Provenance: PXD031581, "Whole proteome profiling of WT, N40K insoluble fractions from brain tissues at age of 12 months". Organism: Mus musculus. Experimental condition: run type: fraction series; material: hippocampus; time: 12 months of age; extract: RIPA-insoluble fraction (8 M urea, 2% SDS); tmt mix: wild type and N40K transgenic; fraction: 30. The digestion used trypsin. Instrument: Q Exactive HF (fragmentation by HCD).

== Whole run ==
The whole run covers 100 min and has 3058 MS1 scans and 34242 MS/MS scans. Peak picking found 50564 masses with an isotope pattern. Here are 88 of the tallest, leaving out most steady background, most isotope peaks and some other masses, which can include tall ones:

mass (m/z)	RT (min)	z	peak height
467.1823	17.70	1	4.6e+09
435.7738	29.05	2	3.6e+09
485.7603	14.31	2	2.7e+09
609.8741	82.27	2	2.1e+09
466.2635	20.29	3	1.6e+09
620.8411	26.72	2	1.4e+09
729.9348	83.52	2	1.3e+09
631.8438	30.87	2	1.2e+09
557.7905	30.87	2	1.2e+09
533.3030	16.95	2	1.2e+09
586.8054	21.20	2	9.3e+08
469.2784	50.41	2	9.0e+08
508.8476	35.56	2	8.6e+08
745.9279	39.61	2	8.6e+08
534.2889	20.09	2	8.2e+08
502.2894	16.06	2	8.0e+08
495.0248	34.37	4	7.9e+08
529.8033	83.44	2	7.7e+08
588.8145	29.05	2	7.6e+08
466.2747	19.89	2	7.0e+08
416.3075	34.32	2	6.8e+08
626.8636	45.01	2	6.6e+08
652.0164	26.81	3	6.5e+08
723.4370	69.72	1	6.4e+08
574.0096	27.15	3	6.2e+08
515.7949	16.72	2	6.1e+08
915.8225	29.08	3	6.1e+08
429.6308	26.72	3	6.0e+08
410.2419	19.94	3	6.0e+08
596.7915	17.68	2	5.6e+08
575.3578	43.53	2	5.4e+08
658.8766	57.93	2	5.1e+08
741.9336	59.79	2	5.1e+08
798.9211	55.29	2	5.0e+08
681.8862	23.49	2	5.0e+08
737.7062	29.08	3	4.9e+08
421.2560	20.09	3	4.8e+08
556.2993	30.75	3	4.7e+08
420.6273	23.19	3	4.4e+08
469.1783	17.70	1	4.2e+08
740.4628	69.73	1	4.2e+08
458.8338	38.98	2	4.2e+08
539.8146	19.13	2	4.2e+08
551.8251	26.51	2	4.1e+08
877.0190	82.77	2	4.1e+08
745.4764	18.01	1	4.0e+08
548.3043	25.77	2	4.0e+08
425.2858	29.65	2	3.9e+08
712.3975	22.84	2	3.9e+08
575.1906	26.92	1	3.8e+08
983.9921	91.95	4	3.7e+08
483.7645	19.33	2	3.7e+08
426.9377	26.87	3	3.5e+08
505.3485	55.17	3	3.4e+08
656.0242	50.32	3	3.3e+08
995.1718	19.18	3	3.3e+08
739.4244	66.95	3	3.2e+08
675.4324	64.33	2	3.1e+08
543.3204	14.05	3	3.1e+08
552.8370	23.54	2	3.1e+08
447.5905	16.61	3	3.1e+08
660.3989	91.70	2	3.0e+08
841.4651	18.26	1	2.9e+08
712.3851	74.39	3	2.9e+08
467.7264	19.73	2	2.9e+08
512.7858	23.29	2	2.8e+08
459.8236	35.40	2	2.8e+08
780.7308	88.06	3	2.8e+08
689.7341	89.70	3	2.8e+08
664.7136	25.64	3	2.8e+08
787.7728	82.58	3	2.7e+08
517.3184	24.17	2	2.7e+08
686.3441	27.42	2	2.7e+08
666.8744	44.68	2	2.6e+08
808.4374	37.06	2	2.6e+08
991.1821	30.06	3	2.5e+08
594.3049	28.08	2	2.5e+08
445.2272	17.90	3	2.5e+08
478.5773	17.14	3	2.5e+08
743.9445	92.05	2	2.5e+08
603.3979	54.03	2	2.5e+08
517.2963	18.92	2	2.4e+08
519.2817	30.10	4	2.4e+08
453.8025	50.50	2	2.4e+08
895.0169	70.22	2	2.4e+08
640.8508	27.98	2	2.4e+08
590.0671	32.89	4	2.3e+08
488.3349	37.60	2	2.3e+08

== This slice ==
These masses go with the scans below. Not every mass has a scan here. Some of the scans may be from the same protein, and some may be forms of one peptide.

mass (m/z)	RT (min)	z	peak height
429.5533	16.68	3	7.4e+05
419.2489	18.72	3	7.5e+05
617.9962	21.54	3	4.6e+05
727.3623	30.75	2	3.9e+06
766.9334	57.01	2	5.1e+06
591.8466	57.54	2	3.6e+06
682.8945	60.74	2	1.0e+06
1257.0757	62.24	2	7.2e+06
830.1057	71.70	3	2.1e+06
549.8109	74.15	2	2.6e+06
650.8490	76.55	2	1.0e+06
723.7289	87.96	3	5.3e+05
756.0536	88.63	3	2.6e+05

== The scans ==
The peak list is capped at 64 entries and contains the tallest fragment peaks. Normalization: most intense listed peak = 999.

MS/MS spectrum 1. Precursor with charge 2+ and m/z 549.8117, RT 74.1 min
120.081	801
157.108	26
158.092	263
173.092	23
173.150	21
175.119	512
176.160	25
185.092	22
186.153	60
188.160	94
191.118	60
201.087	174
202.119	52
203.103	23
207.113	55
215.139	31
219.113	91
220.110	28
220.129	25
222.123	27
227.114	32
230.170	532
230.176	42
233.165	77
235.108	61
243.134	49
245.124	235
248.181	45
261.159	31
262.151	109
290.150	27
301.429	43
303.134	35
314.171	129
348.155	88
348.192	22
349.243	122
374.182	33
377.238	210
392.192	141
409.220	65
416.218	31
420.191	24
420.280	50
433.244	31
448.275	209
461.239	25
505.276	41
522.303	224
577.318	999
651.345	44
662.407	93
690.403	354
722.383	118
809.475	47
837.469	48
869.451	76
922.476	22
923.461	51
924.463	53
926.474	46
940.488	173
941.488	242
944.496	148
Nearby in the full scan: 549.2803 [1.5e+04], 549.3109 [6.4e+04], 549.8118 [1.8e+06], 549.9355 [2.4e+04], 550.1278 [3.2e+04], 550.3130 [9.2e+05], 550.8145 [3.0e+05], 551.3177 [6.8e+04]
ID: [+229.1629]-FAELFSR (0.99)
Protein: Signal-induced proliferation-associated 1-like protein 3 (Sipa1l3, G3X9J0)
Interpreted peaks: [(120.081, "Imm-F"), (157.108, "y1-18"), (158.092, "y1-17"), (173.092, "int(AE-28)"), (175.119, "y1"), (201.087, "int(AE)"), (207.113, "int(FS-28)"), (215.139, "int(EL-28)"), (230.170, "whole tag"), (233.165, "int(LF-28)"), (235.108, "int(FS)"), (243.134, "int(EL)"), (245.124, "y2-17"), (261.159, "int(LF)"), (262.151, "y2"), (314.171, "int(AEL)"), (348.192, "int(LFS)"), (349.243, "a1"), (377.238, "b1"), (392.192, "y3-17"), (409.220, "y3"), (420.280, "a2"), (448.275, "b2"), (461.239, "int(AELF)"), (505.276, "y4-17"), (522.303, "y4"), (577.318, "b3"), (651.345, "y5"), (662.407, "a4"), (690.403, "b4"), (722.383, "y6"), (809.475, "a5"), (837.469, "b5")]

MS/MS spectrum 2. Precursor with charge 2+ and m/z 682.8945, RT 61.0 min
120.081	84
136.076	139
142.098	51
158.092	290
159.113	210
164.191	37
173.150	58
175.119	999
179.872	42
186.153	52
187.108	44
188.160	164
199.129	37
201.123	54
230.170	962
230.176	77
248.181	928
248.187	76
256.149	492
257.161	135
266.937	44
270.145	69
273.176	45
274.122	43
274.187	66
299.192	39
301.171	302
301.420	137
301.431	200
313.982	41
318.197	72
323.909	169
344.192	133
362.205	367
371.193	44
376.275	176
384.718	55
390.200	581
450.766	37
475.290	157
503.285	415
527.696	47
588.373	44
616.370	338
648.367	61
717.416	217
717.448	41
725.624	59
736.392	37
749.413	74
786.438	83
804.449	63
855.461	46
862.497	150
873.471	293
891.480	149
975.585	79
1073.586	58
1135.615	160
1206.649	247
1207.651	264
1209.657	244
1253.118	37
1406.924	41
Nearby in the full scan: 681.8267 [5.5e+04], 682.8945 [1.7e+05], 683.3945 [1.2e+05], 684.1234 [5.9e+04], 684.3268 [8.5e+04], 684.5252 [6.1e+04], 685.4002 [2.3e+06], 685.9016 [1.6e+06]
ID: [+229.1629]-C[+57.0215]LLTSSLSVR (0.99)
Protein: Ethylmalonyl-CoA decarboxylase (Echdc1, Q9D9V3)
Interpreted peaks: [(158.092, "y1-17"), (159.113, "int(SV-28)"), (175.119, "y1"), (187.108, "int(SV)"), (201.123, "int(SL)"), (230.170, "whole tag"), (257.161, "y2-17"), (274.187, "y2"), (344.192, "y3-17"), (362.205, "a1"), (390.200, "b1"), (475.290, "a2"), (503.285, "b2"), (588.373, "a3"), (616.370, "b3"), (648.367, "y6"), (717.416, "b4"), (749.413, "y7"), (786.438, "b5-18"), (804.449, "b5"), (862.497, "y8"), (873.471, "b6-18"), (891.480, "b6"), (975.585, "y9"), (1073.586, "b8-18")]

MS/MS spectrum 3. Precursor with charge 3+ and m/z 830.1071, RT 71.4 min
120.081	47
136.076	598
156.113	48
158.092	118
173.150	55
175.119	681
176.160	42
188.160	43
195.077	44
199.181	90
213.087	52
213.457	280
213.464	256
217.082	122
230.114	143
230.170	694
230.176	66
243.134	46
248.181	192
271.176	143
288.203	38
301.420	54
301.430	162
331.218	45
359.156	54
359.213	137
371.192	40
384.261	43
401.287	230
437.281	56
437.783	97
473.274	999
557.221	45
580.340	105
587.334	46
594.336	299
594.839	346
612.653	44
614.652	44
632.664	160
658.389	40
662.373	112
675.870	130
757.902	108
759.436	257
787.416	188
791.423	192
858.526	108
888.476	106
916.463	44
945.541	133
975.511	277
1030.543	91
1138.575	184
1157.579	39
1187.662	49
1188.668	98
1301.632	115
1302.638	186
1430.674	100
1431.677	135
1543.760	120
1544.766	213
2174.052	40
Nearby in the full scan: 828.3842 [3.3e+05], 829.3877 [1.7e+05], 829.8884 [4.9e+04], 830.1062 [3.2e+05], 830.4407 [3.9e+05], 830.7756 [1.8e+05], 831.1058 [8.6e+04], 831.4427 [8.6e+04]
ID: [+229.1629]-EK[+229.1629]NDIEYYSETQELLR (0.99)
Protein: Ubiquitin carboxyl-terminal hydrolase CYLD (Cyld, Q80TQ2)
Interpreted peaks: [(136.076, "Imm-Y"), (158.092, "y1-17"), (175.119, "y1"), (217.082, "int(SE)"), (230.114, "int(TQ)"), (230.170, "whole tag"), (243.134, "int(IE)"), (271.176, "y2-17"), (288.203, "y2"), (331.218, "a1"), (359.156, "int(ETQ)"), (359.213, "b1"), (371.192, "int(QEL)"), (384.261, "y3-17"), (401.287, "y3"), (473.274, "b4^2+"), (587.334, "int(K[+229.1629]ND)"), (594.336, "b6^2+"), (594.839, "b6^2+ iso1"), (658.389, "y5"), (675.870, "b7^2+"), (759.436, "y6"), (888.476, "y7"), (945.541, "b4"), (975.511, "y8"), (1138.575, "y9"), (1187.662, "b6"), (1301.632, "y10"), (1430.674, "y11"), (1431.677, "y11 iso1"), (1543.760, "y12"), (1544.766, "y12 iso1")]

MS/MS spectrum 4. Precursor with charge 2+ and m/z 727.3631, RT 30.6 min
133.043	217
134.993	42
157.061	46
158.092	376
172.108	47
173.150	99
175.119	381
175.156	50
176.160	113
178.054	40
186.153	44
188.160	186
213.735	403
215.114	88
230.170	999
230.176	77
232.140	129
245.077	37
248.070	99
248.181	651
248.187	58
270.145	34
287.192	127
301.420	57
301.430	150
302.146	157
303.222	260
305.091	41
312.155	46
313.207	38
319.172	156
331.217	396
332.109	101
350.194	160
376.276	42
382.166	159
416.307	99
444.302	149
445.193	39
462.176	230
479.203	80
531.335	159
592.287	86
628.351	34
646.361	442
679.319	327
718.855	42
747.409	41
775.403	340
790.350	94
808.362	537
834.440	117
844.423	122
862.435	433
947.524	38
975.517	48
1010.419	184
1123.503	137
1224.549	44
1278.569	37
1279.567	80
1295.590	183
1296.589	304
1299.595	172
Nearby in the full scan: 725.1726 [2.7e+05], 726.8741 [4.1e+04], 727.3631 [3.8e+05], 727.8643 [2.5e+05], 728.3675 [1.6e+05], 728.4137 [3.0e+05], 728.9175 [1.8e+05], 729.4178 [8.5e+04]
ID: [+229.1629]-TLSDESLC[+57.0215]SGR (0.99)
Protein: Signal-induced proliferation-associated 1-like protein 3 (Sipa1l3, G3X9J0)
Interpreted peaks: [(133.043, "Imm-C(cam)"), (158.092, "y1-17"), (175.119, "y1"), (215.114, "y2-17"), (230.170, "whole tag"), (232.140, "y2"), (245.077, "int(DE)"), (248.070, "int(C[+57.0215]S)"), (302.146, "y3-17"), (303.222, "a1"), (305.091, "int(C[+57.0215]SG)"), (319.172, "y3"), (331.217, "b1"), (332.109, "int(SDE)"), (416.307, "a2"), (444.302, "b2"), (445.193, "int(LSDE)"), (462.176, "y4-17"), (479.203, "y4"), (531.335, "b3"), (592.287, "y5"), (628.351, "b4-18"), (646.361, "b4"), (679.319, "y6"), (747.409, "a5"), (775.403, "b5"), (790.350, "y7-18"), (808.362, "y7"), (834.440, "a6"), (844.423, "b6-18"), (862.435, "b6"), (947.524, "a7"), (975.517, "b7"), (1010.419, "y9"), (1123.503, "y10")]

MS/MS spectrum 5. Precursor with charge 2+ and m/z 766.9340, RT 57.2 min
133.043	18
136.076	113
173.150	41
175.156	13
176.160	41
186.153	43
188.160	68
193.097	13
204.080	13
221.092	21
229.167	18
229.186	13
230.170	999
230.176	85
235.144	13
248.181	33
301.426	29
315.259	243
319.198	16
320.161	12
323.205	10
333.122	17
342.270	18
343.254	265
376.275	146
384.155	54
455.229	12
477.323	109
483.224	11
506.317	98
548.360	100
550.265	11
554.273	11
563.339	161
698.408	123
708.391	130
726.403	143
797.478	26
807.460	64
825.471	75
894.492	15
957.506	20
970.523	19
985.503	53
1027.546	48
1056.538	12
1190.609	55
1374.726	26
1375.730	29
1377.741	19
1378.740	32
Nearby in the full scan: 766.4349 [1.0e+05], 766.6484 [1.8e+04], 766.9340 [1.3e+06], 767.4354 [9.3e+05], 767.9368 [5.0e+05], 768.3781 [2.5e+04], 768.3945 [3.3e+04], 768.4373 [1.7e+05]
ID: [+229.1629]-IYGYVC[+57.0215]ATK[+229.1629] (0.99)
Protein: Ubiquitin carboxyl-terminal hydrolase CYLD (Cyld, Q80TQ2)
Interpreted peaks: [(133.043, "Imm-C(cam)"), (136.076, "Imm-Y"), (193.097, "int(YG-28)"), (221.092, "int(YG)"), (230.170, "whole tag"), (315.259, "a1"), (320.161, "int(GYV)"), (333.122, "int(C[+57.0215]AT)"), (343.254, "b1"), (376.275, "y1"), (384.155, "int(YGY)"), (477.323, "y2"), (483.224, "int(YGYV)"), (506.317, "b2"), (548.360, "y3"), (563.339, "b3"), (698.408, "a4"), (708.391, "y4"), (726.403, "b4"), (797.478, "a5"), (807.460, "y5"), (825.471, "b5"), (957.506, "a6"), (970.523, "y6"), (985.503, "b6"), (1027.546, "y7"), (1056.538, "b7"), (1190.609, "y8")]

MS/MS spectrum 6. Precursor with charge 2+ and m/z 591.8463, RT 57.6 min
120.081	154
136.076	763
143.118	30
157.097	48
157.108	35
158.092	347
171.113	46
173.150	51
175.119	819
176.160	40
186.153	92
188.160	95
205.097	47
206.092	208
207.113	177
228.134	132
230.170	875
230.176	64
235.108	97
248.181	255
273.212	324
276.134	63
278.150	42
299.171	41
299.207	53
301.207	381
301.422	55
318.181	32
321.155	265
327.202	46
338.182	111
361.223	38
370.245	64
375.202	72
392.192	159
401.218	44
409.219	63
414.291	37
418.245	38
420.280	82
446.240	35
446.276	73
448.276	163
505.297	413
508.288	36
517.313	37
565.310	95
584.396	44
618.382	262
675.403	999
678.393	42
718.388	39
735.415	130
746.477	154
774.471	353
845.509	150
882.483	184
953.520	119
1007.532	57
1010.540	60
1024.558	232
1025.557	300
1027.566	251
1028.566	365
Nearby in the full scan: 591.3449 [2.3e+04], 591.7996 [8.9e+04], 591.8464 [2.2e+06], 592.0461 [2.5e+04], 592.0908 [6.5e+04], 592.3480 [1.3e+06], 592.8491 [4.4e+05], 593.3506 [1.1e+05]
ID: [+229.1629]-AFGLGVAYR (0.99)
Protein: Fibronectin type III and SPRY domain-containing protein 1 (Fsd1, Q7TPM6)
Interpreted peaks: [(120.081, "Imm-F"), (136.076, "Imm-Y"), (143.118, "int(GL-28)"), (157.097, "int(GV)"), (157.108, "y1-18"), (158.092, "y1-17"), (171.113, "int(GL)"), (175.119, "y1"), (205.097, "int(FG)"), (207.113, "int(AY-28)"), (228.134, "int(GLG)"), (230.170, "whole tag"), (235.108, "int(AY)"), (273.212, "a1"), (301.207, "b1"), (318.181, "int(FGL)"), (321.155, "y2-17"), (327.202, "int(GLGV)"), (338.182, "y2"), (375.202, "int(FGLG)"), (392.192, "y3-17"), (409.219, "y3"), (420.280, "a2"), (448.276, "b2"), (505.297, "b3"), (508.288, "y4"), (565.310, "y5"), (618.382, "b4"), (675.403, "b5"), (678.393, "y6"), (718.388, "y7-17"), (735.415, "y7"), (746.477, "a6"), (774.471, "b6"), (845.509, "b7"), (882.483, "y8")]

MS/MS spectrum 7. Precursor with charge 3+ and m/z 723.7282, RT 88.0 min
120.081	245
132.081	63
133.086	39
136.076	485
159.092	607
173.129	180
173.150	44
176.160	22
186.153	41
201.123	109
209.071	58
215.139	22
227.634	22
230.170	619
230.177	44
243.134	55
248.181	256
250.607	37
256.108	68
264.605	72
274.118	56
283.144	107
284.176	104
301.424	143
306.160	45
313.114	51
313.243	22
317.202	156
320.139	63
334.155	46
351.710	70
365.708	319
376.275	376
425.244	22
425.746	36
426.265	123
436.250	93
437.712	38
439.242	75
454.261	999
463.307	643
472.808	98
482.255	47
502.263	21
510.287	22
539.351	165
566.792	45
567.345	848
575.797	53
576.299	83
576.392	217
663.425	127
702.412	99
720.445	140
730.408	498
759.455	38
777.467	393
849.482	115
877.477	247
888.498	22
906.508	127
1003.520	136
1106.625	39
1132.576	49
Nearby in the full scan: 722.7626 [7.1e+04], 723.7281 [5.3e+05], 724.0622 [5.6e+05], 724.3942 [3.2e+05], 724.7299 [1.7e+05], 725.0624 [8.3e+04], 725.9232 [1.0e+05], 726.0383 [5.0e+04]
ID: [+229.1629]-SHIYFWSLEGGSLSK[+229.1629] (0.99)
Protein: Echinoderm microtubule-associated protein-like 2 (Eml2, Q7TNG5)
Interpreted peaks: [(120.081, "Imm-F"), (136.076, "Imm-Y"), (159.092, "Imm-W"), (173.129, "int(SL-28)"), (201.123, "int(SL)"), (215.139, "int(LE-28)"), (227.634, "b2^2+"), (230.170, "whole tag"), (243.134, "int(LE)"), (256.108, "int(WS-18)"), (274.118, "int(WS)"), (284.176, "b3^2+"), (306.160, "int(FW-28)"), (317.202, "b1"), (334.155, "int(FW)"), (365.708, "b4^2+"), (376.275, "y1"), (426.265, "a2"), (436.250, "b2-18"), (439.242, "b5^2+"), (454.261, "b2"), (463.307, "y2"), (539.351, "a3"), (566.792, "b7-18^2+"), (567.345, "b3"), (575.797, "b7^2+"), (576.392, "y3"), (663.425, "y4"), (702.412, "a4"), (720.445, "y5"), (730.408, "b4"), (759.455, "y6-18"), (777.467, "y6"), (849.482, "a5"), (877.477, "b5"), (888.498, "y7-18"), (906.508, "y7"), (1106.625, "y9"), (1132.576, "b7-18")]

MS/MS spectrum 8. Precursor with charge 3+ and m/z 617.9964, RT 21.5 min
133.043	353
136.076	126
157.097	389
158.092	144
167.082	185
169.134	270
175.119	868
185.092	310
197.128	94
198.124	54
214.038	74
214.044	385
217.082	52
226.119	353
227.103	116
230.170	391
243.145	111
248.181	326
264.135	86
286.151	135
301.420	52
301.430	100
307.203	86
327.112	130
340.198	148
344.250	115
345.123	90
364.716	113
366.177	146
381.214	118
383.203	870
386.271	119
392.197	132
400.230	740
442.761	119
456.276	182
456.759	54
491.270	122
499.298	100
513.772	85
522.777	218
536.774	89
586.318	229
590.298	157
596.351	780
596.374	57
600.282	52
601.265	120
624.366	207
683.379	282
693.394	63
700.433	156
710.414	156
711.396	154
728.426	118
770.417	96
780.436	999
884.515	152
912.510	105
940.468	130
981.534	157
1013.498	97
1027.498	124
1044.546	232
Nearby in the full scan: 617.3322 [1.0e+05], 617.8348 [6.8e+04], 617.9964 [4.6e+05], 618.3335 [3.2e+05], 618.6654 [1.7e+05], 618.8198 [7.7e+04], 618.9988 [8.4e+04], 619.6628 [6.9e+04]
ID: [+229.1629]-RSPASPSC[+57.0215]PSPVPQR (0.99)
Protein: TANK-binding kinase 1-binding protein 1 (Tbkbp1, A2A9T0)
Interpreted peaks: [(133.043, "Imm-C(cam)"), (157.097, "int(SP-28)"), (158.092, "y1-17"), (167.082, "int(SP-18)"), (169.134, "int(PV-28)"), (175.119, "y1"), (185.092, "int(SP)"), (197.128, "int(PV)"), (198.124, "int(PQ-28)"), (226.119, "int(PQ)"), (230.170, "whole tag"), (286.151, "y2-17"), (327.112, "int(PSC[+57.0215]-18)"), (345.123, "int(PSC[+57.0215])"), (364.716, "b5^2+"), (381.214, "int(PSPV)"), (383.203, "y3-17"), (386.271, "b1"), (400.230, "y3"), (456.276, "b2-17"), (456.759, "b7^2+"), (499.298, "y4"), (536.774, "b8^2+"), (596.351, "y5"), (624.366, "b4-17"), (683.379, "y6"), (700.433, "a5"), (710.414, "b5-18"), (711.396, "b5-17"), (728.426, "b5"), (780.436, "y7"), (884.515, "a7"), (912.510, "b7"), (940.468, "y8"), (1027.498, "y9")]

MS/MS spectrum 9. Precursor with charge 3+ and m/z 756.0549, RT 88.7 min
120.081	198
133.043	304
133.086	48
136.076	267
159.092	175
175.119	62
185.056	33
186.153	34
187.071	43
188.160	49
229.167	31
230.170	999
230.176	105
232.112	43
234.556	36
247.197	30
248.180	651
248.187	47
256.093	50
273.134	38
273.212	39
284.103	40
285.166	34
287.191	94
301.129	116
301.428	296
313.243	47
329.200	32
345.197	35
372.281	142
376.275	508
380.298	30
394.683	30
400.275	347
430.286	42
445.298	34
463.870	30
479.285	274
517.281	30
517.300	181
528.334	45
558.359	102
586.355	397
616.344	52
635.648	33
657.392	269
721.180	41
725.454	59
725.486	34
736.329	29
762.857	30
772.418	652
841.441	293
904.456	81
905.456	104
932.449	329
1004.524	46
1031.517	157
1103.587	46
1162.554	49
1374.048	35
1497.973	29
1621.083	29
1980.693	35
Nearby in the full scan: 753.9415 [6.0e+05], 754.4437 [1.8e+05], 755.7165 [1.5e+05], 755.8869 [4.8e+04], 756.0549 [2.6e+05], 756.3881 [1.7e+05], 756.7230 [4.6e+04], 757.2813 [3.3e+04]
ID: [+229.1629]-DLAENC[+57.0215]VSNTPIDSSGK[+229.1629] as its M+1 isotope (0.30)
Protein: Signal-induced proliferation-associated 1-like protein 3 (Sipa1l3, G3X9J0), if the peptide is right
Interpreted peaks: [(345.197, "b1"), (376.275, "y1"), (430.286, "a2"), (517.281, "y8^2+"), (772.418, "b5"), (904.456, "y15^2+"), (932.449, "b6"), (1031.517, "b7")]

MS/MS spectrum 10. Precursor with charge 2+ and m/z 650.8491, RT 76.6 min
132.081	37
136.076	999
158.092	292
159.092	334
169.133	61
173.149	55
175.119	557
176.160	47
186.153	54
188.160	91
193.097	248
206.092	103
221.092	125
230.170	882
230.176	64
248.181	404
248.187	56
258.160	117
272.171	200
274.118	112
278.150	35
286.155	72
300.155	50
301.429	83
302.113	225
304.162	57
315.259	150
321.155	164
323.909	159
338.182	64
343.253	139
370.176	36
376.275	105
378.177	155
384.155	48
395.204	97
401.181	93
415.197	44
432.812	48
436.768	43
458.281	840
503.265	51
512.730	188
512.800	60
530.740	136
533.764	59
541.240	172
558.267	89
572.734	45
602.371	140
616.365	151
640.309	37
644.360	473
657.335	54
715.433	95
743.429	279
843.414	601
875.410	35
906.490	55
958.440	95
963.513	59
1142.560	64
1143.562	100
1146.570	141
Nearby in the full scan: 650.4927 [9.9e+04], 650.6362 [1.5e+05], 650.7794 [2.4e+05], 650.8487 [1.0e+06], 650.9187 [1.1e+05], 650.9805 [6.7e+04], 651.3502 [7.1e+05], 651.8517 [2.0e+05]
ID: [+229.1629]-LDWVYGYR (0.99)
Protein: Echinoderm microtubule-associated protein-like 2 (Eml2, Q7TNG5) (or a close relative)
Interpreted peaks: [(136.076, "Imm-Y"), (158.092, "y1-17"), (159.092, "Imm-W"), (175.119, "y1"), (193.097, "int(YG-28)"), (221.092, "int(YG)"), (230.170, "whole tag"), (258.160, "int(WV-28)"), (274.118, "int(DW-28)"), (286.155, "int(WV)"), (302.113, "int(DW)"), (315.259, "a1"), (321.155, "y2-17"), (338.182, "y2"), (343.253, "b1"), (378.177, "y3-17"), (384.155, "int(YGY)"), (395.204, "y3"), (401.181, "int(DWV)"), (458.281, "b2"), (541.240, "y4-17"), (558.267, "y4"), (616.365, "a3"), (640.309, "y5-17"), (644.360, "b3"), (657.335, "y5"), (715.433, "a4"), (743.429, "b4"), (843.414, "y6"), (906.490, "b5"), (958.440, "y7"), (963.513, "b6")]

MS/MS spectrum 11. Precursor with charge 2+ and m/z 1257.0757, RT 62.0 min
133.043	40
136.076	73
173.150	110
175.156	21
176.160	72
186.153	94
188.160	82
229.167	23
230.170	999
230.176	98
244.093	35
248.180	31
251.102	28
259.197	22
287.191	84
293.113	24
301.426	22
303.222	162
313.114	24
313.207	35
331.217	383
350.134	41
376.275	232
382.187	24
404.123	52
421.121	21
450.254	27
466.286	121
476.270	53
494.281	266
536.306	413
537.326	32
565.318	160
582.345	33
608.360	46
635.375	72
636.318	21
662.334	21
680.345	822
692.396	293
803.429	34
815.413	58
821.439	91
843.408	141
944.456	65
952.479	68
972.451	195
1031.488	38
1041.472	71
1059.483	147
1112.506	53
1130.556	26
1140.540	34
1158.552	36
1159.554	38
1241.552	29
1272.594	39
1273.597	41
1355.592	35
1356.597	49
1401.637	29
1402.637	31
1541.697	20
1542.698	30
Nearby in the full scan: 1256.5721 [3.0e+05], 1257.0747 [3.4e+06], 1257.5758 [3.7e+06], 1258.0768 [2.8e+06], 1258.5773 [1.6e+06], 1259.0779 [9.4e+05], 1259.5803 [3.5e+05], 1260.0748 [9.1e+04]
ID: [+229.1629]-TYADYESVNEC[+57.0215]MEGVC[+57.0215]K[+229.1629] (0.99)
Protein: Enhancer of rudimentary homolog (Erh, P84089)
Interpreted peaks: [(133.043, "Imm-C(cam)"), (136.076, "Imm-Y"), (230.170, "whole tag"), (244.093, "int(NE)"), (293.113, "int(YE)"), (303.222, "a1"), (331.217, "b1"), (350.134, "int(YAD)"), (376.275, "y1"), (404.123, "int(NEC[+57.0215])"), (421.121, "int(EC[+57.0215]M)"), (466.286, "a2"), (476.270, "b2-18"), (494.281, "b2"), (536.306, "y2"), (537.326, "a3"), (565.318, "b3"), (635.375, "y3"), (662.334, "b4-18"), (680.345, "b4"), (692.396, "y4"), (803.429, "y5-18"), (815.413, "a5"), (821.439, "y5"), (843.408, "b5"), (944.456, "a6"), (952.479, "y6"), (972.451, "b6"), (1031.488, "a7"), (1041.472, "b7-18"), (1059.483, "b7"), (1112.506, "y7"), (1130.556, "a8"), (1140.540, "b8-18"), (1158.552, "b8"), (1159.554, "b8 iso1"), (1241.552, "y8"), (1272.594, "b9"), (1273.597, "b9 iso1"), (1355.592, "y9"), (1356.597, "y9 iso1"), (1401.637, "b10"), (1402.637, "b10 iso1"), (1541.697, "y11"), (1542.698, "y11 iso1")]

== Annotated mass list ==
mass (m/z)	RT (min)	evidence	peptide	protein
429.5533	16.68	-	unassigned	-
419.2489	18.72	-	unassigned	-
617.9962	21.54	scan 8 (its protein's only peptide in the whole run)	[+229.1629]-RSPASPSC[+57.0215]PSPVPQR	Tbkbp1 (rests on one peptide)
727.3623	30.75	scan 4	[+229.1629]-TLSDESLC[+57.0215]SGR	Sipa1l3
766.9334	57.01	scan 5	[+229.1629]-IYGYVC[+57.0215]ATK[+229.1629]	Cyld
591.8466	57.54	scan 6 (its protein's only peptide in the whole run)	[+229.1629]-AFGLGVAYR	Fsd1 (rests on one peptide)
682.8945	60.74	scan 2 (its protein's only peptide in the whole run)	[+229.1629]-C[+57.0215]LLTSSLSVR	Echdc1 (rests on one peptide)
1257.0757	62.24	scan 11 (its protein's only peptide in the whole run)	[+229.1629]-TYADYESVNEC[+57.0215]MEGVC[+57.0215]K[+229.1629]	Erh (rests on one peptide)
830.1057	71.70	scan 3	[+229.1629]-EK[+229.1629]NDIEYYSETQELLR	Cyld
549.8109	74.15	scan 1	[+229.1629]-FAELFSR	Sipa1l3
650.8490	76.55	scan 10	[+229.1629]-LDWVYGYR	Eml2 (or a close relative)
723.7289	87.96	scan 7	[+229.1629]-SHIYFWSLEGGSLSK[+229.1629]	Eml2
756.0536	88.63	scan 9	[+229.1629]-DLAENC[+57.0215]VSNTPIDSSGK[+229.1629] as its M+1 isotope (only a guess)	Sipa1l3, if the peptide is right

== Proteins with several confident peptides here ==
- Scans 1 and 4: 2 peptides of Signal-induced proliferation-associated 1-like protein 3 (Sipa1l3, G3X9J0). These scans cover residues 1536-1546 and 1765-1771 of its 1776 residues. Scan 9 may belong here too.
- Scans 3 and 5: 2 peptides of Ubiquitin carboxyl-terminal hydrolase CYLD (Cyld, Q80TQ2). These scans cover residues 622-637 and 646-654 of its 952 residues.
- Scans 7 and 10: 2 peptides of Echinoderm microtubule-associated protein-like 2 (Eml2, Q7TNG5). These scans cover residues 57-64 and 227-241 of its 649 residues. 1 of the peptides could also come from a close relative.